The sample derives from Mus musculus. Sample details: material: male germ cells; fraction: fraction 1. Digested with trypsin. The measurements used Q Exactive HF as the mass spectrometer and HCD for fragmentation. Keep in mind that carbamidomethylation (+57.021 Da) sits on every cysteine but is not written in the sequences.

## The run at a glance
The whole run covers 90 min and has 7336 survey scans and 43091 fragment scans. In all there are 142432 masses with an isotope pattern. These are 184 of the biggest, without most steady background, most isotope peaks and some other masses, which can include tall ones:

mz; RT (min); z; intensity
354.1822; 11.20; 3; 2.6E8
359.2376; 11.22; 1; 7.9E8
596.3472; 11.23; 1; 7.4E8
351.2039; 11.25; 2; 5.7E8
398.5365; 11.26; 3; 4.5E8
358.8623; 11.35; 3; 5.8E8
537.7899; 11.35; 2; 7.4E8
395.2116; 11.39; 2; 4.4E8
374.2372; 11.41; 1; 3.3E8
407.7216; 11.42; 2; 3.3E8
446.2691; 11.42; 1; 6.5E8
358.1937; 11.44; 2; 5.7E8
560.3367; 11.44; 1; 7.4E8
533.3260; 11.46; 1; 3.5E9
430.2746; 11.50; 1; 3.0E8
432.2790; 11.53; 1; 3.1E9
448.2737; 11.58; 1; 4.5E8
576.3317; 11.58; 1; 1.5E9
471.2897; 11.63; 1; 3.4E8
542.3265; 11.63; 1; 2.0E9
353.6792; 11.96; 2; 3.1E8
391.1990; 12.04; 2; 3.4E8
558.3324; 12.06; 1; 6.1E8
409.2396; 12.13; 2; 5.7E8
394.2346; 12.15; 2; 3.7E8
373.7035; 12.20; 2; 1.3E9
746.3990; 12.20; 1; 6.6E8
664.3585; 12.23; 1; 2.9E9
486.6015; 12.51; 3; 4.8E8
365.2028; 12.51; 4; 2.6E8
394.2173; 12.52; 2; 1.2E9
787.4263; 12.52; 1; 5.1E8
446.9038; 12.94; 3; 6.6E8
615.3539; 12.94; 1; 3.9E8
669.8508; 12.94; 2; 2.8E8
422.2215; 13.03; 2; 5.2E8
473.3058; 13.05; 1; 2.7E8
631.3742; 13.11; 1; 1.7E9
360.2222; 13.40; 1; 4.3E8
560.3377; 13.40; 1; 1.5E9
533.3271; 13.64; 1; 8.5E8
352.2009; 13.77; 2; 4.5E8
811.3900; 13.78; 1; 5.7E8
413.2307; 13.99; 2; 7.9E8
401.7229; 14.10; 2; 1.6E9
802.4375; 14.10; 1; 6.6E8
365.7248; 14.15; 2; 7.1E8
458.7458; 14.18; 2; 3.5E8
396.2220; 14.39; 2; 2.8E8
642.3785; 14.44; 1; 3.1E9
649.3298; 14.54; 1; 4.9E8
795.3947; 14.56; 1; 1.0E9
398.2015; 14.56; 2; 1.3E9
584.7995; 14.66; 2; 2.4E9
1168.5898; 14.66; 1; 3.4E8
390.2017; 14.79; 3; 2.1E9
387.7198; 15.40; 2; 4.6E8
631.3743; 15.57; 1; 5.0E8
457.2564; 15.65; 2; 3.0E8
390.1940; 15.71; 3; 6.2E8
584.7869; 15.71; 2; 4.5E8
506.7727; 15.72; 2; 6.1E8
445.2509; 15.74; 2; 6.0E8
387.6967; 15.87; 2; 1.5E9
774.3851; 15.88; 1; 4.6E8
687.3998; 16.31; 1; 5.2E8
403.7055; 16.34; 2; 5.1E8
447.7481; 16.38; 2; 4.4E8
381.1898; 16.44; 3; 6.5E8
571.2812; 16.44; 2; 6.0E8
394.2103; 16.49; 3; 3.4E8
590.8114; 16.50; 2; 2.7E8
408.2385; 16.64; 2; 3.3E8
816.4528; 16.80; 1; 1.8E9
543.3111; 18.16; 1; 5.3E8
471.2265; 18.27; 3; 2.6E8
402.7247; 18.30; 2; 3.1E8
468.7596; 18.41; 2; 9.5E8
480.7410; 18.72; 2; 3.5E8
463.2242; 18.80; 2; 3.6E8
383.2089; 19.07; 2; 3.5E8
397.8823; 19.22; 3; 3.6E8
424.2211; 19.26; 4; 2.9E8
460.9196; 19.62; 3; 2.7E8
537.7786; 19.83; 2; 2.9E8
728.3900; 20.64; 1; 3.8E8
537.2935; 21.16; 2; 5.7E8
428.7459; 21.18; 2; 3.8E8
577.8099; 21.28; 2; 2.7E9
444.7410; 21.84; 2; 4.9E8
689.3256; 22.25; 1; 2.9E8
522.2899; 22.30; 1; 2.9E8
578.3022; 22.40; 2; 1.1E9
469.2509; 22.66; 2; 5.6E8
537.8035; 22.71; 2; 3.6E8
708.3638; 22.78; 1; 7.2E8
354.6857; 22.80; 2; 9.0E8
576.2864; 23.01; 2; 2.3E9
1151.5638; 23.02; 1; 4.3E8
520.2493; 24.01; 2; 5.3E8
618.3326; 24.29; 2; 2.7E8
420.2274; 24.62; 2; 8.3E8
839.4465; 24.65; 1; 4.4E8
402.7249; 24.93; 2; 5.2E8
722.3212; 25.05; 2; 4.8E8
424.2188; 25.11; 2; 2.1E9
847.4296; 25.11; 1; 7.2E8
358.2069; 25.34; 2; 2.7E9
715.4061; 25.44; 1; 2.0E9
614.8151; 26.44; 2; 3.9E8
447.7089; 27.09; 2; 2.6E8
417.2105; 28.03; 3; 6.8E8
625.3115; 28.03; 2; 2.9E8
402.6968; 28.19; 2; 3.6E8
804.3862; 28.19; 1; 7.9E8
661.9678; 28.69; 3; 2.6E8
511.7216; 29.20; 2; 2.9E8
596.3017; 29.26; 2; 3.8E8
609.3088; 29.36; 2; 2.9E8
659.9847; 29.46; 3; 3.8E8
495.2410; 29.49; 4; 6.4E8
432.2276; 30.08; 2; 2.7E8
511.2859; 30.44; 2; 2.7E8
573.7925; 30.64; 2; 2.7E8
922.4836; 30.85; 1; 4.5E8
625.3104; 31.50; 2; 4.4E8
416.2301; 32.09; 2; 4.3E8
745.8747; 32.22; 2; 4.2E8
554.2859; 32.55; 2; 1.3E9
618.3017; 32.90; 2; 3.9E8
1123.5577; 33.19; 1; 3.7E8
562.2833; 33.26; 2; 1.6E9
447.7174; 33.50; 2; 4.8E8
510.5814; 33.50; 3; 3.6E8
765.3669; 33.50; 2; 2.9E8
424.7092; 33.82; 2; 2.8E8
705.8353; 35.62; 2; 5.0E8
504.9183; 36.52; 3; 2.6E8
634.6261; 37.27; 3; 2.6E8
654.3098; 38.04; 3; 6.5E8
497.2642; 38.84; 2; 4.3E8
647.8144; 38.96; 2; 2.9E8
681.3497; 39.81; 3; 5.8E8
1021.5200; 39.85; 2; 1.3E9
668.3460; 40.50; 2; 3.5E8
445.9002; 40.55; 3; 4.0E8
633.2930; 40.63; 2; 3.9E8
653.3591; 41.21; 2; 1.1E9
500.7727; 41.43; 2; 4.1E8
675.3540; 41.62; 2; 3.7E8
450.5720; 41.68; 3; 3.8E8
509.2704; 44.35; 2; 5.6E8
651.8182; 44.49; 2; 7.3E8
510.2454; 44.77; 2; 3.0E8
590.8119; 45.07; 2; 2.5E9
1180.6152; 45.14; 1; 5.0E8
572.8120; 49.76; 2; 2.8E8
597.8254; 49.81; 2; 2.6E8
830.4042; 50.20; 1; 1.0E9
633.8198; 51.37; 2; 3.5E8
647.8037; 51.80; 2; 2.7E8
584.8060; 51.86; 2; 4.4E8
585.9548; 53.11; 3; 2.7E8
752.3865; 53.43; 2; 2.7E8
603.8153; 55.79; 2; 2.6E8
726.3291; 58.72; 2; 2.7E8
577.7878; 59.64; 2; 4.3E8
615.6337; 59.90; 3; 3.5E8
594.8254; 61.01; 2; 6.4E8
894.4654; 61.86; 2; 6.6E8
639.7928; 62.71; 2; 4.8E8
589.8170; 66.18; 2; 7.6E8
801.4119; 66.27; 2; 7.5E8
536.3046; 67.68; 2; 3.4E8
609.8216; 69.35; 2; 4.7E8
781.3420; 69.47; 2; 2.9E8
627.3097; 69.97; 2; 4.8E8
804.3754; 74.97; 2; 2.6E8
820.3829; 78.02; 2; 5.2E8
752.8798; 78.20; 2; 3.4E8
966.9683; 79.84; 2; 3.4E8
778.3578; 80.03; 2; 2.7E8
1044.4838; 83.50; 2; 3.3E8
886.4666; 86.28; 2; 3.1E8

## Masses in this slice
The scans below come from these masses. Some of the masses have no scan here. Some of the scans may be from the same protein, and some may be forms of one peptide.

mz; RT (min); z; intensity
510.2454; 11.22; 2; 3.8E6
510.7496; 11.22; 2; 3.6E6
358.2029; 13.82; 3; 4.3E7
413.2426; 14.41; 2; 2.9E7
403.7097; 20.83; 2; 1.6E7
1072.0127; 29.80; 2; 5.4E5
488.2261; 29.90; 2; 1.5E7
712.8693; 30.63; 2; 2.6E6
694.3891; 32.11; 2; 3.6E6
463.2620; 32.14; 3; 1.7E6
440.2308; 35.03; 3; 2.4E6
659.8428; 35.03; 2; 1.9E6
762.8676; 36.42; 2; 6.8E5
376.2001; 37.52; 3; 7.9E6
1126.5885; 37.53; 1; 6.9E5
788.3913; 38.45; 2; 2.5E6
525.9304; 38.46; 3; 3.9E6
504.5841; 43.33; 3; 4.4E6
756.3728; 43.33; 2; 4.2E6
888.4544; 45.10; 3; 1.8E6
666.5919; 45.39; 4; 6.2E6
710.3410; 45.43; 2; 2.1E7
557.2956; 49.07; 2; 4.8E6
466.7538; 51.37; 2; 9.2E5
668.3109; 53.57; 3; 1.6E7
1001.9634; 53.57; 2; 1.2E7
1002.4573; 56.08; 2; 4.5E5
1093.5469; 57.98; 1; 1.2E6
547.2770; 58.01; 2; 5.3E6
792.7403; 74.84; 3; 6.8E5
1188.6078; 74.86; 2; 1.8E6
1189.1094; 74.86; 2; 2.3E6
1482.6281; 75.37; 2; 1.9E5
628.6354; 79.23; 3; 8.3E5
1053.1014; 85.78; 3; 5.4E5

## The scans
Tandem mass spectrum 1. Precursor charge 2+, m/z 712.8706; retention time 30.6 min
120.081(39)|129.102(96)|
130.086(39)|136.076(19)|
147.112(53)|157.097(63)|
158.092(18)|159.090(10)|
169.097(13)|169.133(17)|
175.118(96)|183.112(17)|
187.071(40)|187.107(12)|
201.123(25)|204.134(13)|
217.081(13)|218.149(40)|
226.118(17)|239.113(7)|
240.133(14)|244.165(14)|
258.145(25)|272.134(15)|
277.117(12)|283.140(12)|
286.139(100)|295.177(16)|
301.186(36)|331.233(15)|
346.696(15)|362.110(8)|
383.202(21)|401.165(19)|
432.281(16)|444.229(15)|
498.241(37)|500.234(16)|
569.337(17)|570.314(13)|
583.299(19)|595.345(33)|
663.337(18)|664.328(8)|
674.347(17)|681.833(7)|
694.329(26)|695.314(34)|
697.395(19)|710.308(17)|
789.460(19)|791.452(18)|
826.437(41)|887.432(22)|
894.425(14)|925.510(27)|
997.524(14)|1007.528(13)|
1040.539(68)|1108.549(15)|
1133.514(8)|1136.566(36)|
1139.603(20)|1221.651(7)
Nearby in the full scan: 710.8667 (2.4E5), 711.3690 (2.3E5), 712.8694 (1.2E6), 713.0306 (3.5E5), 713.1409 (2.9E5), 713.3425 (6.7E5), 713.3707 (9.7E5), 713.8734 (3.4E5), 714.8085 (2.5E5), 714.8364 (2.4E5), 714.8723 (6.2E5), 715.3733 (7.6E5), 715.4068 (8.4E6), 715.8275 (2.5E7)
Fragment annotation: 147.112 -> y1 | 218.149 -> y2 | 331.233 -> y3 | 432.281 -> y4 | 569.337 -> y5 | 697.395 -> y6 | 826.437 -> y7 | 925.510 -> y8 | 1040.539 -> y9 | 1139.603 -> y10 | 663.337 -> y12^2 | 157.097 -> b2 | 286.139 -> b3 | 500.234 -> b5 | 130.086 -> y1-NH3 | 201.123 -> y2-NH3 | 129.102 -> a2 | 258.145 -> a3 | 187.071 -> internal GE | 239.113 -> internal HT | 401.165 -> internal GEVD
Possible sequences:
1. VGEVDVEQHTLAK | 99%

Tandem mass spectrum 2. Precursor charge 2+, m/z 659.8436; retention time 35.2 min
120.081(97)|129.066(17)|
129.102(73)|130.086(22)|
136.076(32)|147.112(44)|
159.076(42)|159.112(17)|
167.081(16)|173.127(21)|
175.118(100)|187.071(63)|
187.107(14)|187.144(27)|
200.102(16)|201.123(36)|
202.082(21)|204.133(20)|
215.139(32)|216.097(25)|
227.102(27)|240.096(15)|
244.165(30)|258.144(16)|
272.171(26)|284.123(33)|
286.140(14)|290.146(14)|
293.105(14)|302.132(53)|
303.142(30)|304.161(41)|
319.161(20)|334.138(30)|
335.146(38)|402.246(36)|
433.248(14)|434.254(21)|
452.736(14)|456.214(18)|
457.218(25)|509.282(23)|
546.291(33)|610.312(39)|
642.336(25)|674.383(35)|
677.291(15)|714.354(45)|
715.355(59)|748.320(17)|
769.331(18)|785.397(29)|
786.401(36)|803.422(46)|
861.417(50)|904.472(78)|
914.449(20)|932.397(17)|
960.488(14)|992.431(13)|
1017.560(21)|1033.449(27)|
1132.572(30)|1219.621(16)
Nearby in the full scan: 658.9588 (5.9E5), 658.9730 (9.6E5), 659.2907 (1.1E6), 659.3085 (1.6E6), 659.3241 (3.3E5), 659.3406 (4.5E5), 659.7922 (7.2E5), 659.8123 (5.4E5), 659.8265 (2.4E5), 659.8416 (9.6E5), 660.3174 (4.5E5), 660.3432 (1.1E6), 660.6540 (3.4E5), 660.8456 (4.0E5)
Fragment annotation: 175.118 -> y1 | 304.161 -> y2 | 546.291 -> y4 | 674.383 -> y5 | 803.422 -> y6 | 904.472 -> y7 | 452.736 -> y7^2 | 1017.560 -> y8 | 509.282 -> y8^2 | 1132.572 -> y9 | 1219.621 -> y10 | 610.312 -> y10^2 | 187.107 -> b2 | 302.132 -> b3 | 786.401 -> y6-NH3 | 284.123 -> b3-H2O | 159.112 -> a2
Possible sequences:
1. VSDLTEKLEER | 99%

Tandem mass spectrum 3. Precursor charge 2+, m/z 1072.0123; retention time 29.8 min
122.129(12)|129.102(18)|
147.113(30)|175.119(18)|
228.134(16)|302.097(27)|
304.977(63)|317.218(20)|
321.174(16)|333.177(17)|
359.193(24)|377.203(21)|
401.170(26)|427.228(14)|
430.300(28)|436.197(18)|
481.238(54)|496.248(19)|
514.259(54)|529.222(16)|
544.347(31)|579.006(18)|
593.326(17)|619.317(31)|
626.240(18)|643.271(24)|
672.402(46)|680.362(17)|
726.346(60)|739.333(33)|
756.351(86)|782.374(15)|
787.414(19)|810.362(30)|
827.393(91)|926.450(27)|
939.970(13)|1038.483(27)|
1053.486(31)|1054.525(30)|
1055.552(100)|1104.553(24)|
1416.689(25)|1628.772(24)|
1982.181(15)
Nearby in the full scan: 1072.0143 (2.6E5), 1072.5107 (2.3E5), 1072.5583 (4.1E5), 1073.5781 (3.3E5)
Fragment annotation: 147.113 -> y1 | 377.203 -> y3 | 514.259 -> y4 | 726.346 -> y6 | 1038.483 -> y9 | 619.317 -> b5 | 787.414 -> b7 | 1104.553 -> b10 | 1416.689 -> b13 | 1628.772 -> b15 | 129.102 -> y1-H2O | 359.193 -> y3-H2O | 496.248 -> y4-H2O
Possible sequences:
1. YEGIRPAPGYPSQPDHTEK picked at isotope +1 | 90%

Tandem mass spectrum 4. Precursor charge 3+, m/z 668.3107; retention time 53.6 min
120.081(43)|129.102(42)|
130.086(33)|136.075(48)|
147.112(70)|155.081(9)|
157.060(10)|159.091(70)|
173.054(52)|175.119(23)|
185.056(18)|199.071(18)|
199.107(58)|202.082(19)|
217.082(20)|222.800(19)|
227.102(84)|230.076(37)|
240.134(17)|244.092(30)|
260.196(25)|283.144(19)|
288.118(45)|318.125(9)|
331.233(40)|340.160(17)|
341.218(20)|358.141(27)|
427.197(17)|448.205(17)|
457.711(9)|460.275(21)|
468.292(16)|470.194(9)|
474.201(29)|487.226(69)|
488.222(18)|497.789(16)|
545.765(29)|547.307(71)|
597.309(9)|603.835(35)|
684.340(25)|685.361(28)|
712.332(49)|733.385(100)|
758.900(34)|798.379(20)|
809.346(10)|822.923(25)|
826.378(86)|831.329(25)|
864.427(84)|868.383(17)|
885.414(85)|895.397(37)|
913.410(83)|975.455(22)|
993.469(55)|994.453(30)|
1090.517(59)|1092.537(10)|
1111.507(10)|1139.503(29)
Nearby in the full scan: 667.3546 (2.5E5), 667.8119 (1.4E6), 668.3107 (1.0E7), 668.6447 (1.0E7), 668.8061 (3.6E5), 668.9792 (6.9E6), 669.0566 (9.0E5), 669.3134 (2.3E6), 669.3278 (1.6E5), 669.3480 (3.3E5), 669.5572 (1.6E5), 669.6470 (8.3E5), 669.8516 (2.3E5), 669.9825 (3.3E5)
Fragment annotation: 147.112 -> y1 | 260.196 -> y2 | 331.233 -> y3 | 460.275 -> y4 | 547.307 -> y5 | 733.385 -> y6 | 864.427 -> y7 | 993.469 -> y8 | 1090.517 -> y9 | 545.765 -> y9^2 | 230.076 -> b2 | 487.226 -> b4 | 712.332 -> b7 | 826.378 -> b8 | 913.410 -> b9 | 1139.503 -> b11 | 129.102 -> y1-H2O | 130.086 -> y1-NH3 | 975.455 -> y8-H2O | 470.194 -> b4-NH3 | 809.346 -> b8-NH3 | 895.397 -> b9-H2O | 448.205 -> b9-H2O^2 | 202.082 -> a2 | 684.340 -> a7 | 798.379 -> a8 | 885.414 -> a9 | 1111.507 -> a11 | 155.081 -> internal PG | 199.071 -> internal SE-H2O | 199.107 -> internal PE-CO | 217.082 -> internal SE | 227.102 -> internal PE | 288.118 -> internal SEA | 318.125 -> internal MW | 340.160 -> internal PGAN | 358.141 -> internal PEM | 159.091 -> immonium W
Possible sequences:
1. DNTRPGANSPEMWSEAIK | 99%

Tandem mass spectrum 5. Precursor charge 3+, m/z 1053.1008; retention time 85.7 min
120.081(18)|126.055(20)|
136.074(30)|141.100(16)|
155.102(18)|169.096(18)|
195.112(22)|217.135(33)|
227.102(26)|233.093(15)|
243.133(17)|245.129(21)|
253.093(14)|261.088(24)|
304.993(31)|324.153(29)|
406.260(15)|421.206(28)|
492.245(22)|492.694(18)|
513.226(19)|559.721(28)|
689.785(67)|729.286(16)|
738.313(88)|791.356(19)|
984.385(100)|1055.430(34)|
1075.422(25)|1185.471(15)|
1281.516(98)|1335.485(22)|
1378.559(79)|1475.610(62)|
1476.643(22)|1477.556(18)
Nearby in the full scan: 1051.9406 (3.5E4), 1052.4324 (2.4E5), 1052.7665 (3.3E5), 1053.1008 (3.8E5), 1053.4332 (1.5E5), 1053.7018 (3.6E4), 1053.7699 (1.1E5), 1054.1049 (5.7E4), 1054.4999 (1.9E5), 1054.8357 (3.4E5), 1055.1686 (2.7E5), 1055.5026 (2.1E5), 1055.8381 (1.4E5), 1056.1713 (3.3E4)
Fragment annotation: no assignments
Possible sequences: unassigned

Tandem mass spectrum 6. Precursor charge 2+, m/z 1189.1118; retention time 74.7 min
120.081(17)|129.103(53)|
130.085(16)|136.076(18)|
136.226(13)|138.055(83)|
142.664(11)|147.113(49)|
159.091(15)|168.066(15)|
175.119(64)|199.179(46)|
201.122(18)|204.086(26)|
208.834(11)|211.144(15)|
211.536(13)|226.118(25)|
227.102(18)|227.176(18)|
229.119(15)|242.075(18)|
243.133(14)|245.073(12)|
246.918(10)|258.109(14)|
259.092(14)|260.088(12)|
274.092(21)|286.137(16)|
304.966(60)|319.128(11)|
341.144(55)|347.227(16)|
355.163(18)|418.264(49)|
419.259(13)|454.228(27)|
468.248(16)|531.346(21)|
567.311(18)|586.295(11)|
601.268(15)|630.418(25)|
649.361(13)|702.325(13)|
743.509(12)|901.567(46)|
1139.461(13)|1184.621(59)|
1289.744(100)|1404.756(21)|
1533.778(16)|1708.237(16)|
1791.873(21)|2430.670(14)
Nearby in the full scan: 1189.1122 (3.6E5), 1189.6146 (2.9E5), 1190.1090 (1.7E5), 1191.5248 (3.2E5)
Fragment annotation: 147.113 -> y1 | 347.227 -> y3 | 418.264 -> y4 | 531.346 -> y5 | 630.418 -> y6 | 743.509 -> y7 | 901.567 -> y9 | 1289.744 -> y12 | 1404.756 -> y13 | 1791.873 -> y16 | 227.176 -> b2 | 129.103 -> y1-H2O | 130.085 -> y1-NH3 | 468.248 -> b5-H2O | 567.311 -> b6-H2O | 199.179 -> a2 | 242.075 -> internal N[Deamidated]GS-H2O | 260.088 -> internal N[Deamidated]GS | 286.137 -> internal IN[Deamidated]G | 136.076 -> immonium Y
Possible sequences:
1. LIN[Deamidated]GSVEEEDPYQGTIVLATVK picked at isotope +1 | 90%

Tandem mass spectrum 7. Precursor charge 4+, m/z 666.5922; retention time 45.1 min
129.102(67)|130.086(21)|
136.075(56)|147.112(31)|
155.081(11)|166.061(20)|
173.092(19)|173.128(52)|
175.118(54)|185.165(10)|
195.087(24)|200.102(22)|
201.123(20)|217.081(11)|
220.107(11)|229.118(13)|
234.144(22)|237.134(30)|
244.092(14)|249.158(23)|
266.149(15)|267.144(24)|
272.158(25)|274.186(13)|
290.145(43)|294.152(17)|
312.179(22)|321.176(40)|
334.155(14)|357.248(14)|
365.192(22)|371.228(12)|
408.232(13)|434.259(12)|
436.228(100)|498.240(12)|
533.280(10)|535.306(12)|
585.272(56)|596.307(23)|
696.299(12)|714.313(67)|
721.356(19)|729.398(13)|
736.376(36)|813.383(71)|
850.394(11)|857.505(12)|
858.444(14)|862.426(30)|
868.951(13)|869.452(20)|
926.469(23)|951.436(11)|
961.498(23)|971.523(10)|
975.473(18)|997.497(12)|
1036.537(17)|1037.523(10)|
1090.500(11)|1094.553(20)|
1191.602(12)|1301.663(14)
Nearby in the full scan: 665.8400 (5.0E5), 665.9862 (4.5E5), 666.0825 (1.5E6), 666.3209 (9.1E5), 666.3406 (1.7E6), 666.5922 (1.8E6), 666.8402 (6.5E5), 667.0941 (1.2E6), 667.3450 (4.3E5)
Fragment annotation: 175.118 -> y1 | 312.179 -> y2 | 498.240 -> y4 | 585.272 -> y5 | 714.313 -> y6 | 813.383 -> y7 | 926.469 -> y8 | 997.497 -> y9 | 1094.553 -> y10 | 1191.602 -> y11 | 596.307 -> y11^2 | 195.087 -> b2 | 294.152 -> b3 | 365.192 -> b4 | 436.228 -> b5 | 533.280 -> b6 | 267.144 -> b6^2 | 729.398 -> b8 | 858.444 -> b9 | 971.523 -> b10 | 736.376 -> b14^2 | 868.951 -> b17^2 | 696.299 -> y6-H2O | 408.232 -> a5 | 201.123 -> internal VE-CO | 217.081 -> internal ES | 229.118 -> internal VE | 244.092 -> internal DQ | 266.149 -> internal APP | 371.228 -> internal ELK | 869.452 -> b17^2 13C
Possible sequences:
1. HGVAAPPVELKDQEPPAIVESGEHR picked at isotope +1 | 99%

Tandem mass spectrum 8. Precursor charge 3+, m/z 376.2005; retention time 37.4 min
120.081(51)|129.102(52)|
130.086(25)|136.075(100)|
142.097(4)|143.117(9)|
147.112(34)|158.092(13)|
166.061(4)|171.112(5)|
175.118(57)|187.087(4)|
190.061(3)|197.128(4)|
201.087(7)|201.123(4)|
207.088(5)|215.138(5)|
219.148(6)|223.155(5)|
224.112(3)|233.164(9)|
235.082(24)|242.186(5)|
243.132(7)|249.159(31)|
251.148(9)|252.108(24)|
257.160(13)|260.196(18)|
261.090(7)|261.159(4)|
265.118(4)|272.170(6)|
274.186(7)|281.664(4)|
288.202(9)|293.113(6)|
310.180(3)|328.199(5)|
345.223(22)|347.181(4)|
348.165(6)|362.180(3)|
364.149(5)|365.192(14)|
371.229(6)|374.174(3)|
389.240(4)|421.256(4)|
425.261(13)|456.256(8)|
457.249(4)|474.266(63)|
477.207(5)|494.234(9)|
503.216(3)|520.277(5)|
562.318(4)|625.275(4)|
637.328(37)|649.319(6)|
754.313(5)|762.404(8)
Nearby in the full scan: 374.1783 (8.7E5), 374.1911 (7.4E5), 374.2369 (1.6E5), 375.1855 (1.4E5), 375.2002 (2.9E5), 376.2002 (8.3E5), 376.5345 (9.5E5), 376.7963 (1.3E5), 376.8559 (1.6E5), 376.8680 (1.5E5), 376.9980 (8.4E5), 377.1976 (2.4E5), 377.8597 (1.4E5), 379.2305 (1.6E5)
Fragment annotation: 147.112 -> y1 | 260.196 -> y2 | 389.240 -> y3 | 520.277 -> y4 | 649.319 -> y5 | 762.404 -> y6 | 365.192 -> b3 | 129.102 -> y1-H2O | 130.086 -> y1-NH3 | 242.186 -> y2-H2O | 371.229 -> y3-H2O | 347.181 -> b3-H2O | 348.165 -> b3-NH3
Possible sequences:
1. INHLEMELK | 99%

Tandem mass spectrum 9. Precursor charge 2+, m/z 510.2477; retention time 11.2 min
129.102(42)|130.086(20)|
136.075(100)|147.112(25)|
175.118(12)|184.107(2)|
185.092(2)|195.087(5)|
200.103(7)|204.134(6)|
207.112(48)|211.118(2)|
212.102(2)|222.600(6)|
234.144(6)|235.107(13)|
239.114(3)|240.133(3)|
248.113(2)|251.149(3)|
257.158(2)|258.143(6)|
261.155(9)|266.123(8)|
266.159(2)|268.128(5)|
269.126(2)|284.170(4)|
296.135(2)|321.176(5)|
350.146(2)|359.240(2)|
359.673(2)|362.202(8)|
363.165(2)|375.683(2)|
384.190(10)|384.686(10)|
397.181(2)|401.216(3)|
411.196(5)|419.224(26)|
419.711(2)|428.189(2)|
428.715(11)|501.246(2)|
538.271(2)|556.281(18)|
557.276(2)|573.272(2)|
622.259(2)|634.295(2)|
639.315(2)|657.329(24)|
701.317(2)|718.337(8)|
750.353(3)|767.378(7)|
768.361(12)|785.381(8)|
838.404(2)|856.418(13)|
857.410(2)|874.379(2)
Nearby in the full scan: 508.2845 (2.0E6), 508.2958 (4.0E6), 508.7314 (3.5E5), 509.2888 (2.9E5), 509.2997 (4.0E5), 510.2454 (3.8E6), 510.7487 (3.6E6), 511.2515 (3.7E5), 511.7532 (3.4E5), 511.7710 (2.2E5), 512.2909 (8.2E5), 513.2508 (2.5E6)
Fragment annotation: 147.112 -> y1 | 204.134 -> y2 | 261.155 -> y3 | 362.202 -> y4 | 419.224 -> y5 | 556.281 -> y6 | 657.329 -> y7 | 785.381 -> y8 | 856.418 -> y9 | 428.715 -> y9^2 | 235.107 -> b2 | 363.165 -> b3 | 129.102 -> y1-H2O | 130.086 -> y1-NH3 | 401.216 -> y5-H2O | 538.271 -> y6-H2O | 639.315 -> y7-H2O | 767.378 -> y8-H2O | 768.361 -> y8-NH3 | 384.190 -> y8-H2O^2 | 384.686 -> y8-NH3^2 | 419.711 -> y9-H2O^2 | 428.189 -> b9-H2O^2 | 207.112 -> a2 | 501.246 -> precursor-H2O^2 | 195.087 -> internal HG | 200.103 -> internal AQ | 211.118 -> internal TH-CO | 239.114 -> internal TH | 296.135 -> internal THG | 397.181 -> internal THGT | 136.075 -> immonium Y
Possible sequences:
1. YAQTHGTGGK | 99%

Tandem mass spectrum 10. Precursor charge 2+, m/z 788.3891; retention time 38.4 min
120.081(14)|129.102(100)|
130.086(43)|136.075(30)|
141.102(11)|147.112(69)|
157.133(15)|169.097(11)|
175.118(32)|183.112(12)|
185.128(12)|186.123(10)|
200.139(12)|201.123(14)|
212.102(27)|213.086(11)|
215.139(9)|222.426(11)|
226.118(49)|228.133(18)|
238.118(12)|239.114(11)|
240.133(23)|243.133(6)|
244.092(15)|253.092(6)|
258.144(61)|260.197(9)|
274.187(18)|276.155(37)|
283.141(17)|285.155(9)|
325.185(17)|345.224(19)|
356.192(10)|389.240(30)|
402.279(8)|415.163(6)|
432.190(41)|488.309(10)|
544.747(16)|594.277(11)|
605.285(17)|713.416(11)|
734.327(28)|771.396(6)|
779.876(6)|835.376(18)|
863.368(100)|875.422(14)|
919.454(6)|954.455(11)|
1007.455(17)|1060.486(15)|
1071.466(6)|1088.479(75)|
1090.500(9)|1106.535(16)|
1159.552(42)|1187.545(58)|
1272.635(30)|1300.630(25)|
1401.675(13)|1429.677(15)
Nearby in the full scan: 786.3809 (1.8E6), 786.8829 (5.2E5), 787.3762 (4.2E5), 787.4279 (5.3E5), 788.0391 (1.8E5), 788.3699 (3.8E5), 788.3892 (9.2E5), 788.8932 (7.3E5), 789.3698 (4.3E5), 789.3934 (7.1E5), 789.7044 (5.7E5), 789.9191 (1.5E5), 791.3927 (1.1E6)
Fragment annotation: 147.112 -> y1 | 276.155 -> y2 | 389.240 -> y3 | 488.309 -> y4 | 713.416 -> y6 | 605.285 -> b5 | 734.327 -> b6 | 863.368 -> b7 | 432.190 -> b7^2 | 1088.479 -> b9 | 544.747 -> b9^2 | 1187.545 -> b10 | 594.277 -> b10^2 | 1300.630 -> b11 | 1429.677 -> b12 | 129.102 -> y1-H2O | 130.086 -> y1-NH3 | 258.144 -> y2-H2O | 1401.675 -> y12-H2O | 1071.466 -> b9-NH3 | 835.376 -> a7 | 1060.486 -> a9 | 1159.552 -> a10 | 1272.635 -> a11 | 779.876 -> precursor-NH3^2 | 200.139 -> internal QV-CO | 215.139 -> internal IE-CO | 226.118 -> internal PQ | 228.133 -> internal QV | 243.133 -> internal IE | 325.185 -> internal PQV | 415.163 -> internal GPME | 136.075 -> immonium Y
Possible sequences:
1. RYGPMEEPQVIEK | 99%

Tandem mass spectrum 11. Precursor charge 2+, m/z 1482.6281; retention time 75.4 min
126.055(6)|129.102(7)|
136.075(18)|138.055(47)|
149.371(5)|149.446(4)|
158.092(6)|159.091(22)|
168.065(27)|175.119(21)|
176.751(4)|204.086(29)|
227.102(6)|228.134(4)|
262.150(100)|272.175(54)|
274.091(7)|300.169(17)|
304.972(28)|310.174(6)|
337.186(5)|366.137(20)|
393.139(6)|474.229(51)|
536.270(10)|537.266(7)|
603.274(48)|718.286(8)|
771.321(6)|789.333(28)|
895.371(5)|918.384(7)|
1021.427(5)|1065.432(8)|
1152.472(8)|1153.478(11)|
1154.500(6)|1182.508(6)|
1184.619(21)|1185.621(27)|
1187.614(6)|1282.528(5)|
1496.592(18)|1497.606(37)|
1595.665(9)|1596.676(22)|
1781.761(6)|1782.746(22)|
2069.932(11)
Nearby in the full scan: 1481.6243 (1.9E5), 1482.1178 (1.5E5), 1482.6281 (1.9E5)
Fragment annotation: 175.119 -> y1 | 262.150 -> y2 | 474.229 -> y4 | 603.274 -> y5 | 789.333 -> y7 | 918.384 -> y8 | 1065.432 -> y9 | 1152.472 -> y10 | 1496.592 -> y13 | 1595.665 -> y14 | 1781.761 -> y15 | 300.169 -> b2 | 158.092 -> y1-NH3 | 771.321 -> y7-H2O | 272.175 -> a2 | 227.102 -> internal EP | 393.139 -> internal YND | 136.075 -> immonium Y | 159.091 -> immonium W | 1153.478 -> y10 13C | 1497.606 -> y13 13C | 1596.676 -> y14 13C
Possible sequences:
1. WIYNDSDGGTAWVSQESFEADEPDSR picked at isotope +3 | 85%

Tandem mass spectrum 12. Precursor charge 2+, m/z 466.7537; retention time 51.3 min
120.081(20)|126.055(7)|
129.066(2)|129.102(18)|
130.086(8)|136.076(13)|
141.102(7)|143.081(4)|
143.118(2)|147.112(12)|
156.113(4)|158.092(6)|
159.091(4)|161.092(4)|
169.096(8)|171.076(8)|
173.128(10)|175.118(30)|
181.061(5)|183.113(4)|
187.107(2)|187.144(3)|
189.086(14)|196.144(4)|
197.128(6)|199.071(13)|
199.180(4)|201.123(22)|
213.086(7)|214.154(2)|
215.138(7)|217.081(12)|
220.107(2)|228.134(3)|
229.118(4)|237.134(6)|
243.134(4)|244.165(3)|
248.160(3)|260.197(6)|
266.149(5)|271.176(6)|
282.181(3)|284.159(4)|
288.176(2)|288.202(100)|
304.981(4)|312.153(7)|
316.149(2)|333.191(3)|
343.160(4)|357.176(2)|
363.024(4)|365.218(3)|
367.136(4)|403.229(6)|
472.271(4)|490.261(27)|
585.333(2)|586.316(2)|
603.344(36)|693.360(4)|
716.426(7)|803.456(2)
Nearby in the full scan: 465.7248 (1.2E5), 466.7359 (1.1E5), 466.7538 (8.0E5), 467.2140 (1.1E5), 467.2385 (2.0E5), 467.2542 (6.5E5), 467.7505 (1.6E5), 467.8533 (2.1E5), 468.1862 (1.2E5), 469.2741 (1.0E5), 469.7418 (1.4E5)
Fragment annotation: 175.118 -> y1 | 288.202 -> y2 | 403.229 -> y3 | 490.261 -> y4 | 603.344 -> y5 | 716.426 -> y6 | 803.456 -> y7 | 217.081 -> b2 | 158.092 -> y1-NH3 | 271.176 -> y2-NH3 | 585.333 -> y5-H2O | 586.316 -> y5-NH3 | 199.071 -> b2-H2O | 312.153 -> b3-H2O | 189.086 -> a2 | 173.128 -> internal SI-CO | 183.113 -> internal SI-H2O | 201.123 -> internal SI | 229.118 -> internal DI | 316.149 -> internal LSD
Possible sequences:
1. ESILSDIR | 99%

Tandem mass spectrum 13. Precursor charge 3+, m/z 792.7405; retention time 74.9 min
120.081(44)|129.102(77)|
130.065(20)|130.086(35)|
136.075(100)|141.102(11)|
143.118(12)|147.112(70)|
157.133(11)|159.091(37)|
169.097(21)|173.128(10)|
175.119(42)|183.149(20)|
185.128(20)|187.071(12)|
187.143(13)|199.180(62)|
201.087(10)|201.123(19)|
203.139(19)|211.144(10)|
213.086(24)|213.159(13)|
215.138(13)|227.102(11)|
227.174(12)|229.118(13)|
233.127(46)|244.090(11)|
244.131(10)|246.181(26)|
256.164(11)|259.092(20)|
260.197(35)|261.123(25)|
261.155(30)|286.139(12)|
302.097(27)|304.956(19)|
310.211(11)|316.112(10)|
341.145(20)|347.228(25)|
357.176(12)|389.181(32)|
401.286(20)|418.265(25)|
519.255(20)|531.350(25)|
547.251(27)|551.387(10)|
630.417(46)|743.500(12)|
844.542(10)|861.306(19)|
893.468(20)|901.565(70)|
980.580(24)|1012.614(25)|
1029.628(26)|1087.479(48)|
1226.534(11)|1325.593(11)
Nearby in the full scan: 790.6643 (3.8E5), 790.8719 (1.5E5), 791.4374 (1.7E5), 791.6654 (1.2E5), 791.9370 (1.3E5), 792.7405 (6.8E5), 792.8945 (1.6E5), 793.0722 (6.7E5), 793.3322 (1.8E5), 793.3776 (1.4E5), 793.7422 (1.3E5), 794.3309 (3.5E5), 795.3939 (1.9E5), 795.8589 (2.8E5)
Fragment annotation: 147.112 -> y1 | 246.181 -> y2 | 347.228 -> y3 | 418.265 -> y4 | 531.350 -> y5 | 630.417 -> y6 | 743.500 -> y7 | 844.542 -> y8 | 901.565 -> y9 | 1029.628 -> y10 | 227.174 -> b2 | 1087.479 -> b10 | 129.102 -> y1-H2O | 130.086 -> y1-NH3 | 201.123 -> y4-NH3^2 | 199.180 -> a2 | 244.131 -> internal GSV | 286.139 -> internal IN[Deamidated]G | 389.181 -> internal PYQ | 547.251 -> internal PYQGT | 136.075 -> immonium Y
Possible sequences:
1. LIN[Deamidated]GSVEEEDPYQGTIVLATVK | 85%

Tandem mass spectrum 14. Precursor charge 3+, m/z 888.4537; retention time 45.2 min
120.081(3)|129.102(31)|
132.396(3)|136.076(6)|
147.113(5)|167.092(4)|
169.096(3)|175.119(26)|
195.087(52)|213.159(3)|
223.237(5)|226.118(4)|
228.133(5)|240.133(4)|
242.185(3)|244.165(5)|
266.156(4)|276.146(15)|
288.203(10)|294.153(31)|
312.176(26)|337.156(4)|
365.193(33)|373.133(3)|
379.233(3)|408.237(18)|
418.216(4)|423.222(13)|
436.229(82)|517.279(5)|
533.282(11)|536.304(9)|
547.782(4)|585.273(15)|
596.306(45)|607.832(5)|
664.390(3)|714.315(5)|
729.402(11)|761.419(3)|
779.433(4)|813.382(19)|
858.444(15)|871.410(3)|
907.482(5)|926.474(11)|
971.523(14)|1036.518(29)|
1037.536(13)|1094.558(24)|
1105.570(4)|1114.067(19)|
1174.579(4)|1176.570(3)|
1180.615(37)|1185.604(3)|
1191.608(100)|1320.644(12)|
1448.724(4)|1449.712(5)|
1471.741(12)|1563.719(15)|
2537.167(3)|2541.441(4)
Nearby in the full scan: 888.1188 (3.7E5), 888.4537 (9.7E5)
Fragment annotation: 175.119 -> y1 | 312.176 -> y2 | 585.273 -> y5 | 714.315 -> y6 | 813.382 -> y7 | 926.474 -> y8 | 1094.558 -> y10 | 547.782 -> y10^2 | 1191.608 -> y11 | 596.306 -> y11^2 | 1320.644 -> y12 | 1448.724 -> y13 | 1563.719 -> y14 | 1114.067 -> y20^2 | 195.087 -> b2 | 294.153 -> b3 | 365.193 -> b4 | 436.229 -> b5 | 533.282 -> b6 | 729.402 -> b8 | 858.444 -> b9 | 971.523 -> b10 | 607.832 -> b12^2 | 1471.741 -> b14 | 1174.579 -> y11-NH3 | 1105.570 -> y20-NH3^2 | 276.146 -> b3-H2O | 418.216 -> b5-H2O | 167.092 -> a2 | 266.156 -> a3 | 408.237 -> a5 | 169.096 -> internal AP | 213.159 -> internal IV | 228.133 -> internal GVA | 240.133 -> internal AAP | 242.185 -> internal LK | 373.133 -> internal DQE | 379.233 -> internal PPAI | 423.222 -> internal PPVE | 536.304 -> internal PPVEL
Possible sequences:
1. HGVAAPPVELKDQEPPAIVESGEHR picked at isotope +1 | 99%

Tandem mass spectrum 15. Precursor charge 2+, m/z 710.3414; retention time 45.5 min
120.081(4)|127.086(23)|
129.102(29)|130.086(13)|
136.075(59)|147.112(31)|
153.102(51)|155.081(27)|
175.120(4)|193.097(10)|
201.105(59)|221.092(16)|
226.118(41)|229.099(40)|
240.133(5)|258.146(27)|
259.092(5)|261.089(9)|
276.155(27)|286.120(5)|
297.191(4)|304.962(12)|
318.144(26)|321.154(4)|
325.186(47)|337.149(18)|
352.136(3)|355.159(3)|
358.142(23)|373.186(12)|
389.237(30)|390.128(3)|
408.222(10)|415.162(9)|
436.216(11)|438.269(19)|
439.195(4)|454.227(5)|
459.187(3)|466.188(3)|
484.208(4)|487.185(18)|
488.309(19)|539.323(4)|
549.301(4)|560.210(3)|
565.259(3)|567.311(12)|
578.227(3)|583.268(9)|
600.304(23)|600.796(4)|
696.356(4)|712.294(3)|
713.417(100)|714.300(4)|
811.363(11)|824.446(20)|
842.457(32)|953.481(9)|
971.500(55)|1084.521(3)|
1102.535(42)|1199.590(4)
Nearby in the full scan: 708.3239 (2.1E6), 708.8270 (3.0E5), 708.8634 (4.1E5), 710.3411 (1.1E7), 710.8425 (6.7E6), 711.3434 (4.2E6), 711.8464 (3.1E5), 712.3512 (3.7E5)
Compared with scan 10, the neutral mass is about 156.10 Da lighter. Shared peaks include that scan's y1, y2, y3, y4 and y6. Moved by the same mass: that scan's b6 to 578.227 (b5 here).
Fragment annotation: 147.112 -> y1 | 276.155 -> y2 | 389.237 -> y3 | 488.309 -> y4 | 713.417 -> y6 | 842.457 -> y7 | 971.500 -> y8 | 1102.535 -> y9 | 1199.590 -> y10 | 600.304 -> y10^2 | 221.092 -> b2 | 318.144 -> b3 | 578.227 -> b5 | 129.102 -> y1-H2O | 130.086 -> y1-NH3 | 258.146 -> y2-H2O | 824.446 -> y7-H2O | 953.481 -> y8-H2O | 1084.521 -> y9-H2O | 560.210 -> b5-H2O | 193.097 -> a2 | 127.086 -> internal GP-CO | 155.081 -> internal GP | 201.105 -> internal PM-CO | 226.118 -> internal PQ | 229.099 -> internal PM | 259.092 -> internal EE | 261.089 -> internal ME | 286.120 -> internal GPM | 325.186 -> internal PQV | 337.149 -> internal EPQ-H2O | 355.159 -> internal EPQ | 358.142 -> internal PME | 415.162 -> internal GPME | 438.269 -> internal PQVI | 454.227 -> internal EPQV | 487.185 -> internal PMEE | 567.311 -> internal PQVIE | 712.294 -> internal PMEEPQ | 136.075 -> immonium Y
Possible sequences:
1. YGPMEEPQVIEK | 99%

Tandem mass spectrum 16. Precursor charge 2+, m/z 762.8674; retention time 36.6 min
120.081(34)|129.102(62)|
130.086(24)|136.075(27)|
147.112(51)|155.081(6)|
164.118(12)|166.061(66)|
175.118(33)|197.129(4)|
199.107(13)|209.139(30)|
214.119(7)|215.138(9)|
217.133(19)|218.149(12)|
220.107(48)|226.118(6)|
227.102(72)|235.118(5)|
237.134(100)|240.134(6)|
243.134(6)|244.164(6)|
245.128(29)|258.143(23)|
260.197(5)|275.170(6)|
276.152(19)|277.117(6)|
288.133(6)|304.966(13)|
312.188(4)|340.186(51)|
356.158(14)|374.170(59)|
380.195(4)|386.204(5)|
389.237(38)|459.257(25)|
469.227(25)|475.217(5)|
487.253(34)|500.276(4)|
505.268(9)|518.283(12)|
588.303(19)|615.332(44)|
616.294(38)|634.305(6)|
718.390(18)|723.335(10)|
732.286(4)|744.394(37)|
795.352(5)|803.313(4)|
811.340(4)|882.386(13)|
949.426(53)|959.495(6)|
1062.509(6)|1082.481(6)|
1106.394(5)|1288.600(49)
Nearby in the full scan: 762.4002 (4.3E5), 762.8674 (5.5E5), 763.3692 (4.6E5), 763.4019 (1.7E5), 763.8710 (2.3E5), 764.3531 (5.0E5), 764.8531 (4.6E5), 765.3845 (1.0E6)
Fragment annotation: 147.112 -> y1 | 218.149 -> y2 | 723.335 -> y7 | 949.426 -> y9 | 475.217 -> y9^2 | 1062.509 -> y10 | 1288.600 -> y12 | 237.134 -> b2 | 129.102 -> y1-H2O | 130.086 -> y1-NH3 | 487.253 -> y5-H2O | 209.139 -> a2 | 340.186 -> internal PEI | 469.227 -> internal EIPE
Possible sequences:
1. VHPEIPESMSAEAK | 99%

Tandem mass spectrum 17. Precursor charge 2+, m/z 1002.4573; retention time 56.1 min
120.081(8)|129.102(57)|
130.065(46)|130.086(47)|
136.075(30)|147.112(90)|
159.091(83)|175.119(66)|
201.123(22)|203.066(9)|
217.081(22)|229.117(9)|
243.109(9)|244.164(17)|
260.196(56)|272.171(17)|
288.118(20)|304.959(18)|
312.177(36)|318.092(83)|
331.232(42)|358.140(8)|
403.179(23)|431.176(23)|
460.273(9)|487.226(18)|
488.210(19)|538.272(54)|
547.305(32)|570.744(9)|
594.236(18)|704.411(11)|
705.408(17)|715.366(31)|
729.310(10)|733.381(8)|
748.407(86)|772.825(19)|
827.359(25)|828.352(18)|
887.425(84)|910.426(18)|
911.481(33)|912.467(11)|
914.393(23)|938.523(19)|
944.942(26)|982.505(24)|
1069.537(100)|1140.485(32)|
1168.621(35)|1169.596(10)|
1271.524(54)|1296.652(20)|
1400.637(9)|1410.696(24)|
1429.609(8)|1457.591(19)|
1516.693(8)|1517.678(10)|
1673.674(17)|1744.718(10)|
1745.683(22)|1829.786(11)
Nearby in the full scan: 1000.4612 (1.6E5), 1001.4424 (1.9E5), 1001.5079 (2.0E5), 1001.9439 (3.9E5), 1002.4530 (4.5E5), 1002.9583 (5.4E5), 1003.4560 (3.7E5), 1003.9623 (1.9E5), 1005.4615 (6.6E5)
Relative to scan 4, this peptide measures about 0.99 Da heavier. Recurring here: scan 4's y1, y2, y3, y4, y5 and y6. Moved by the same mass: that scan's b4 to 488.210, b8 to 827.359, b9 to 914.393, b11 to 1140.485.
Fragment annotation: 147.112 -> y1 | 260.196 -> y2 | 331.232 -> y3 | 460.273 -> y4 | 547.305 -> y5 | 733.381 -> y6 | 1516.693 -> y14 | 887.425 -> y16^2 | 944.942 -> y17^2 | 488.210 -> b4 | 827.359 -> b8 | 914.393 -> b9 | 1140.485 -> b11 | 570.744 -> b11^2 | 1271.524 -> b12 | 1457.591 -> b13 | 729.310 -> b13^2 | 772.825 -> b14^2 | 1673.674 -> b15 | 1744.718 -> b16 | 129.102 -> y1-H2O | 130.086 -> y1-NH3 | 715.366 -> y6-H2O | 203.066 -> a2 | 1429.609 -> a13 | 217.081 -> internal N[Deamidated]T | 243.109 -> internal GAN | 288.118 -> internal SEA | 358.140 -> internal PEM | 159.091 -> immonium W
Possible sequences:
1. DN[Deamidated]TRPGANSPEMWSEAIK | 90%
2. DNTRPGAN[Deamidated]SPEMWSEAIK | 5%
The site of the modification is ambiguous.

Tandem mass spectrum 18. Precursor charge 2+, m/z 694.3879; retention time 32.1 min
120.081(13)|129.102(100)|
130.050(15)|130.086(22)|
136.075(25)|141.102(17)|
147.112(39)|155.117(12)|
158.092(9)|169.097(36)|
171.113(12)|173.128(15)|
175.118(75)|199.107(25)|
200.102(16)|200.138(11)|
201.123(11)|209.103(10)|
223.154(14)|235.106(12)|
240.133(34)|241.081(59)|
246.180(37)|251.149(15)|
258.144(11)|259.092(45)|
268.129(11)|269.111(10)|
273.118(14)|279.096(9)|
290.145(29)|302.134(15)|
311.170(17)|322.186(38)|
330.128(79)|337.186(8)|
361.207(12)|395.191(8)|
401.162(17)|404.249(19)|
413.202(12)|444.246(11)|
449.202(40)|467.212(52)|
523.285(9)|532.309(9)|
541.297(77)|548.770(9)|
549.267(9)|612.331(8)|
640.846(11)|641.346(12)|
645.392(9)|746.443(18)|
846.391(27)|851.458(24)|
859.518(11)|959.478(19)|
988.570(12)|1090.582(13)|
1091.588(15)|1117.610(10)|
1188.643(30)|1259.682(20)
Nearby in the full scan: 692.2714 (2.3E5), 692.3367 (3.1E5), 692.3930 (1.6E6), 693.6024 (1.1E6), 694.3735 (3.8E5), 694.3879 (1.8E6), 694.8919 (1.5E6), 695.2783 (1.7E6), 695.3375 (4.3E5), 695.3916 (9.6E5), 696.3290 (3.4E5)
Fragment annotation: 147.112 -> y1 | 246.180 -> y2 | 404.249 -> y4 | 532.309 -> y5 | 645.392 -> y6 | 746.443 -> y7 | 859.518 -> y8 | 988.570 -> y9 | 1117.610 -> y10 | 1188.643 -> y11 | 1259.682 -> y12 | 200.138 -> b2 | 129.102 -> y1-H2O | 130.086 -> y1-NH3 | 612.331 -> b12-H2O^2
Possible sequences:
1. KAAEEITLQTGVK | 99%

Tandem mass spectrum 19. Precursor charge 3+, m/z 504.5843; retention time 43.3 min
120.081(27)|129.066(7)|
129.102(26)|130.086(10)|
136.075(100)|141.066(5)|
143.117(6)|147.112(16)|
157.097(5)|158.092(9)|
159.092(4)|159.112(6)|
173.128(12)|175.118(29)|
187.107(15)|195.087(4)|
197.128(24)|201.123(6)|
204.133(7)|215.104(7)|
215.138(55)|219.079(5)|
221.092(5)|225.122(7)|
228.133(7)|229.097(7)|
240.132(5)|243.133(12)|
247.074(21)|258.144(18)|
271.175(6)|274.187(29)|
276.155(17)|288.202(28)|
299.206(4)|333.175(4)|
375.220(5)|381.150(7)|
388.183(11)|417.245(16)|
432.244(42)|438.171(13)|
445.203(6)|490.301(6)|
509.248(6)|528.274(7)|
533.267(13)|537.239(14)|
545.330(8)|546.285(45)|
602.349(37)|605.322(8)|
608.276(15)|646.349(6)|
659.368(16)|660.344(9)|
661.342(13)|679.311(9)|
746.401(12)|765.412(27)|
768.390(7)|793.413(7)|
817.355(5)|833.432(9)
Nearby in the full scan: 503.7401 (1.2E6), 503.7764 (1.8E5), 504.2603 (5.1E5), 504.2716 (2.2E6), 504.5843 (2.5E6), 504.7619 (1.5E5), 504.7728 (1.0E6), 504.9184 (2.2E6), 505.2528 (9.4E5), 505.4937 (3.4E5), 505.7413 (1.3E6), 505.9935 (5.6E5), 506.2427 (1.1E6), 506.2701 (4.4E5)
Fragment annotation: 175.118 -> y1 | 288.202 -> y2 | 417.245 -> y3 | 546.285 -> y4 | 659.368 -> y5 | 746.401 -> y6 | 833.432 -> y7 | 381.150 -> b3 | 438.171 -> b4 | 537.239 -> b5 | 608.276 -> b6 | 679.311 -> b7 | 158.092 -> y1-NH3 | 271.175 -> y2-NH3 | 528.274 -> y4-H2O | 509.248 -> a5 | 228.133 -> internal GVA
Possible sequences:
1. DQHGVAASSLEELR | 99%
Probable second peptide in the scan: ELYGIGVEK (2+), giving 147.112 -> y1 | 243.133 -> b2 | 276.155 -> y2 | 375.220 -> y3 | 432.244 -> y4 | 545.330 -> y5 | 602.349 -> y6 | 765.412 -> y7

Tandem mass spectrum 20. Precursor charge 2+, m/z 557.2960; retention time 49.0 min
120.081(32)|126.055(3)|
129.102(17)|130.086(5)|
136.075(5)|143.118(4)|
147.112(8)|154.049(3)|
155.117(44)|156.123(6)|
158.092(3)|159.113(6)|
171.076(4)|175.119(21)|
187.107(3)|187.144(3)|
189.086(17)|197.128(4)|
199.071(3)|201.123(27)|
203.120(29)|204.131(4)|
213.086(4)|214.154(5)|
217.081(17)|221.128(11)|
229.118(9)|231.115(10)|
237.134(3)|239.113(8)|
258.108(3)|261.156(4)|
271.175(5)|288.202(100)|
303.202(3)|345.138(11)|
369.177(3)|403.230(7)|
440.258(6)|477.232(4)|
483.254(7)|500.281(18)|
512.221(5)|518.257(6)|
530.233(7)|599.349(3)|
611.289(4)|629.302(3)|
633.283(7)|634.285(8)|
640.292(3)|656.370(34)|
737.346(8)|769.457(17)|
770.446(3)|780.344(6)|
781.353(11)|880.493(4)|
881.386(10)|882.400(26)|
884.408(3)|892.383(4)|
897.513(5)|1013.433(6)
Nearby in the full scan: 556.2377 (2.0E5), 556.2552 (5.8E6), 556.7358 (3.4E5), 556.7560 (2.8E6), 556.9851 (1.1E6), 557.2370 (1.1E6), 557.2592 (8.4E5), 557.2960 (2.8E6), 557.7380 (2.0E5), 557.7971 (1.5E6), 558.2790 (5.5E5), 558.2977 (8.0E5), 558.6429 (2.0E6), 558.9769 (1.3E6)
Fragment annotation: 175.119 -> y1 | 288.202 -> y2 | 403.230 -> y3 | 500.281 -> y4 | 599.349 -> y5 | 656.370 -> y6 | 769.457 -> y7 | 897.513 -> y8 | 217.081 -> b2 | 345.138 -> b3 | 158.092 -> y1-NH3 | 271.175 -> y2-NH3 | 483.254 -> y4-NH3 | 880.493 -> y8-NH3 | 440.258 -> y8-H2O^2 | 199.071 -> b2-H2O | 189.086 -> a2 | 197.128 -> internal VP | 201.123 -> internal DL-CO | 213.086 -> internal PD | 229.118 -> internal DL | 258.108 -> internal EQ | 369.177 -> internal GVPD
Possible sequences:
1. SEQLGVPDLR | 99%

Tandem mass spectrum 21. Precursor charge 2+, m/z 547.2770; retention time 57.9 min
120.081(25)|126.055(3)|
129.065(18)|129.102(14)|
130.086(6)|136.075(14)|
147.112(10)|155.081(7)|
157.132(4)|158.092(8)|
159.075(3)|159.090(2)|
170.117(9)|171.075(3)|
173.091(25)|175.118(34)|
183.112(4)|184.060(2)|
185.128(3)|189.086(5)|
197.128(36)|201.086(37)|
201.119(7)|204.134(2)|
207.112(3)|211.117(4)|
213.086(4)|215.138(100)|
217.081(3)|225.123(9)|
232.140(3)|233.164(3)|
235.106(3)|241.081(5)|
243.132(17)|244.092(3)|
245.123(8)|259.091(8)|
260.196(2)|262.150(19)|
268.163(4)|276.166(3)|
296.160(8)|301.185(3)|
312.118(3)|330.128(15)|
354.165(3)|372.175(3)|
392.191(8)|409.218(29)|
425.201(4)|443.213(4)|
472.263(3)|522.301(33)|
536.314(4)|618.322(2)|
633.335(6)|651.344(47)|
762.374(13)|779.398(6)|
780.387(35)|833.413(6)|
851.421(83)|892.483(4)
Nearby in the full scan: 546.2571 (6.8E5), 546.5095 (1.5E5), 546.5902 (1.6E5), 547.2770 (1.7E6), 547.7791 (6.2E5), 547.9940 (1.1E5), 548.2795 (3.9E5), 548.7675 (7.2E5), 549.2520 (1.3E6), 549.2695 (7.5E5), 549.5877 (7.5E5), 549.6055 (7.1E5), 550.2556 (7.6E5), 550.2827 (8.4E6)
Fragment annotation: 175.118 -> y1 | 262.150 -> y2 | 409.218 -> y3 | 522.301 -> y4 | 651.344 -> y5 | 780.387 -> y6 | 851.421 -> y7 | 243.132 -> b2 | 443.213 -> b4 | 158.092 -> y1-NH3 | 245.123 -> y2-NH3 | 392.191 -> y3-NH3 | 633.335 -> y5-H2O | 762.374 -> y6-H2O | 833.413 -> y7-H2O | 225.123 -> b2-H2O | 296.160 -> b3-H2O | 425.201 -> b4-H2O | 215.138 -> a2 | 157.132 -> internal IA-CO | 173.091 -> internal AE-CO | 185.128 -> internal IA | 201.086 -> internal AE | 207.112 -> internal FS-CO | 235.106 -> internal FS | 241.081 -> internal EE-H2O | 259.091 -> internal EE | 312.118 -> internal AEE-H2O | 330.128 -> internal AEE | 354.165 -> internal EEL-H2O | 372.175 -> internal EEL | 120.081 -> immonium F
Possible sequences:
1. EIAEELFSR | 99%

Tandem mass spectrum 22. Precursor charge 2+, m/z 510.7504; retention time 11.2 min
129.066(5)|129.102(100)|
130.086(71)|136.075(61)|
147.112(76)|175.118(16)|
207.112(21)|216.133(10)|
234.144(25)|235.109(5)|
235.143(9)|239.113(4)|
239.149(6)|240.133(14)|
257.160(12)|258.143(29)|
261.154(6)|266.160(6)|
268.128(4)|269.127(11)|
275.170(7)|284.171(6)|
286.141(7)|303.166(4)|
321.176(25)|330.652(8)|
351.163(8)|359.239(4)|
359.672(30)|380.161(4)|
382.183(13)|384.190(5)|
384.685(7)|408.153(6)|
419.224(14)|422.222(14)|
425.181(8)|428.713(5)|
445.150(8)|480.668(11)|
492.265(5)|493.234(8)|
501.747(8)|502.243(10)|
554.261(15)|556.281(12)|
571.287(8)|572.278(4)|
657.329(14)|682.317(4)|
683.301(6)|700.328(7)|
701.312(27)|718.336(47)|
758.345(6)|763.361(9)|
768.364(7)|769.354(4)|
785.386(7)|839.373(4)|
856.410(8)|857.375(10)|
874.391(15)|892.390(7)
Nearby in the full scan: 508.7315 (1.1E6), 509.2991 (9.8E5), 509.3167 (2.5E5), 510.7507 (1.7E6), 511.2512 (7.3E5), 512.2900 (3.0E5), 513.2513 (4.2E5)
Fragment annotation: 147.112 -> y1 | 261.154 -> y3 | 419.224 -> y5 | 556.281 -> y6 | 657.329 -> y7 | 785.386 -> y8 | 428.713 -> y9^2 | 235.109 -> b2 | 129.102 -> y1-H2O | 130.086 -> y1-NH3 | 768.364 -> y8-NH3 | 384.190 -> y8-H2O^2 | 384.685 -> y8-NH3^2 | 207.112 -> a2 | 136.075 -> immonium Y
Possible sequences:
1. YAQTHGTGGK picked at isotope +1 | 99%

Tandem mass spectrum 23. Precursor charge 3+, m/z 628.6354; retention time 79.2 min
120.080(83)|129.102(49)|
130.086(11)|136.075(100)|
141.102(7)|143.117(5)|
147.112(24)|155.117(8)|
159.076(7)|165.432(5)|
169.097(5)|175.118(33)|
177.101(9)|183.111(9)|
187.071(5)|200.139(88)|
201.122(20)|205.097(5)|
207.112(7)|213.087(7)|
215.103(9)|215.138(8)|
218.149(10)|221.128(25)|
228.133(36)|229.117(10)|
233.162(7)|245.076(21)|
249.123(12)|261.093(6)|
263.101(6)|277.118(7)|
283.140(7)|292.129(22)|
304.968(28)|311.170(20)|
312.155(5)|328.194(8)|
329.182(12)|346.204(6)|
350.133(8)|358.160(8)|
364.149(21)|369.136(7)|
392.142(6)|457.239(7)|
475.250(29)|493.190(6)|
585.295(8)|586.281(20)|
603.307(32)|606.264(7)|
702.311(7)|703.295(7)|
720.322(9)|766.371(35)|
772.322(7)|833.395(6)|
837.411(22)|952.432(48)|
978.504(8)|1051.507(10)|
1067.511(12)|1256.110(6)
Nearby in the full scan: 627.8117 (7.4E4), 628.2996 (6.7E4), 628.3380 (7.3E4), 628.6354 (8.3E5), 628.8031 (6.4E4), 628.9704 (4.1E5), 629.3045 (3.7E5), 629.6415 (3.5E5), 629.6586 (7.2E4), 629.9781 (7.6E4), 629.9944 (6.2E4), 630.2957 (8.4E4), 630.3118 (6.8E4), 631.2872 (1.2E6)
Fragment annotation: 147.112 -> y1 | 218.149 -> y2 | 346.204 -> y3 | 475.250 -> y4 | 603.307 -> y5 | 766.371 -> y6 | 837.411 -> y7 | 952.432 -> y8 | 1051.507 -> y9 | 228.133 -> b2 | 329.182 -> b3 | 720.322 -> b6 | 833.395 -> b7 | 129.102 -> y1-H2O | 130.086 -> y1-NH3 | 201.122 -> y2-NH3 | 328.194 -> y3-H2O | 457.239 -> y4-H2O | 585.295 -> y5-H2O | 586.281 -> y5-NH3 | 311.170 -> b3-H2O | 312.155 -> b3-NH3 | 702.311 -> b6-H2O | 703.295 -> b6-NH3 | 200.139 -> a2 | 159.076 -> internal DA-CO | 187.071 -> internal DA | 215.103 -> internal VD | 215.138 -> internal IT | 221.128 -> internal TF-CO | 245.076 -> internal DE | 249.123 -> internal TF | 263.101 -> internal FD | 292.129 -> internal YQ | 350.133 -> internal DAY | 358.160 -> internal DEL | 364.149 -> internal TFD | 392.142 -> internal FDE | 493.190 -> internal TFDE | 120.080 -> immonium F | 136.075 -> immonium Y
Possible sequences:
1. NITFDELVDAYQEQAK | 99%

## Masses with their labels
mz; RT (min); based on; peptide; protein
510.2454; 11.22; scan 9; YAQTHGTGGK; Mtr
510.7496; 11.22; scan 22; YAQTHGTGGK picked at isotope +1; Mtr
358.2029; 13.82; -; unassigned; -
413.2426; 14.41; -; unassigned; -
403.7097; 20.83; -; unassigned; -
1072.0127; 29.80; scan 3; YEGIRPAPGYPSQPDHTEK picked at isotope +1; Mtr
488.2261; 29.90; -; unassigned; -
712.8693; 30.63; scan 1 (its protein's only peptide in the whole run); VGEVDVEQHTLAK; Ccnb1 (rests on one peptide)
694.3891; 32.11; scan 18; KAAEEITLQTGVK; Mtr
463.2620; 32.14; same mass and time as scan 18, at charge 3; KAAEEITLQTGVK; Mtr
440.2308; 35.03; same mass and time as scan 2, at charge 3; VSDLTEKLEER; Syce2
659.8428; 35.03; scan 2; VSDLTEKLEER; Syce2
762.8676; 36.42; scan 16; VHPEIPESMSAEAK; Map3k5
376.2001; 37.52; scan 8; INHLEMELK; Syce2
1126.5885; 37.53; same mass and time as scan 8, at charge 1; INHLEMELK; Syce2
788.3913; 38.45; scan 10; RYGPMEEPQVIEK; Gpx4
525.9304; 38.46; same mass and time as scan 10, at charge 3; RYGPMEEPQVIEK; Gpx4
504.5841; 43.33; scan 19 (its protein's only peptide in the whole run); DQHGVAASSLEELR; Dffa (rests on one peptide)
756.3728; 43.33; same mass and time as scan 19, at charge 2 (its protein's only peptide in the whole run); DQHGVAASSLEELR; Dffa (rests on one peptide)
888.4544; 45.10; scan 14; HGVAAPPVELKDQEPPAIVESGEHR picked at isotope +1; Syce2
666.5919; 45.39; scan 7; HGVAAPPVELKDQEPPAIVESGEHR picked at isotope +1; Syce2
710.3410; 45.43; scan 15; YGPMEEPQVIEK; Gpx4
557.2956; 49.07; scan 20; SEQLGVPDLR; Mtr
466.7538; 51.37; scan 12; ESILSDIR; Map3k5
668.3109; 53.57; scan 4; DNTRPGANSPEMWSEAIK; Ddx1
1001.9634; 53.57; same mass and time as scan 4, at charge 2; DNTRPGANSPEMWSEAIK; Ddx1
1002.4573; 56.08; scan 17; DN[Deamidated]TRPGANSPEMWSEAIK (site uncertain); Ddx1
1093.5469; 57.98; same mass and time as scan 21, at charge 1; EIAEELFSR; Ampd2
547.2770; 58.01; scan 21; EIAEELFSR; Ampd2
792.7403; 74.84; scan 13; LIN[Deamidated]GSVEEEDPYQGTIVLATVK; Mtr
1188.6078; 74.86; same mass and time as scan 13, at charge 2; LIN[Deamidated]GSVEEEDPYQGTIVLATVK; Mtr
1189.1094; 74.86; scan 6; LIN[Deamidated]GSVEEEDPYQGTIVLATVK picked at isotope +1; Mtr
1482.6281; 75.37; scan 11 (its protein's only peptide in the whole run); WIYNDSDGGTAWVSQESFEADEPDSR picked at isotope +3; Dffa (rests on one peptide)
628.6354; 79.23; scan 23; NITFDELVDAYQEQAK; Mtr
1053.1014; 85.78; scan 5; unassigned; -

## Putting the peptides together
- Scans 2, 7, 8 and 14: 3 peptides of Synaptonemal complex central element protein 2 (Syce2, Q505B8). These scans cover residues 4-28, 95-105 and 131-139 of its 171 residues.
- Scans 3, 6, 9, 13, 18, 20, 22 and 23: 6 peptides of Methionine synthase (Mtr, A6H5Y3). These scans cover residues 114-126, 153-168, 637-646, 748-769, 1143-1152 and 1156-1174 of its 1253 residues.
- Scans 10 and 15: 2 peptides of Phospholipid hydroperoxide glutathione peroxidase GPX4 (Gpx4, O70325). These scans cover residues 179-191 of its 197 residues.
- Scans 11 and 19: 2 peptides of DNA fragmentation factor subunit alpha (Dffa, O54786). These scans cover residues 30-43 and 94-119 of its 331 residues.
- Scans 12 and 16: 2 peptides of Mitogen-activated protein kinase kinase kinase 5 (Map3k5, O35099). These scans cover residues 281-288 and 906-919 of its 1380 residues.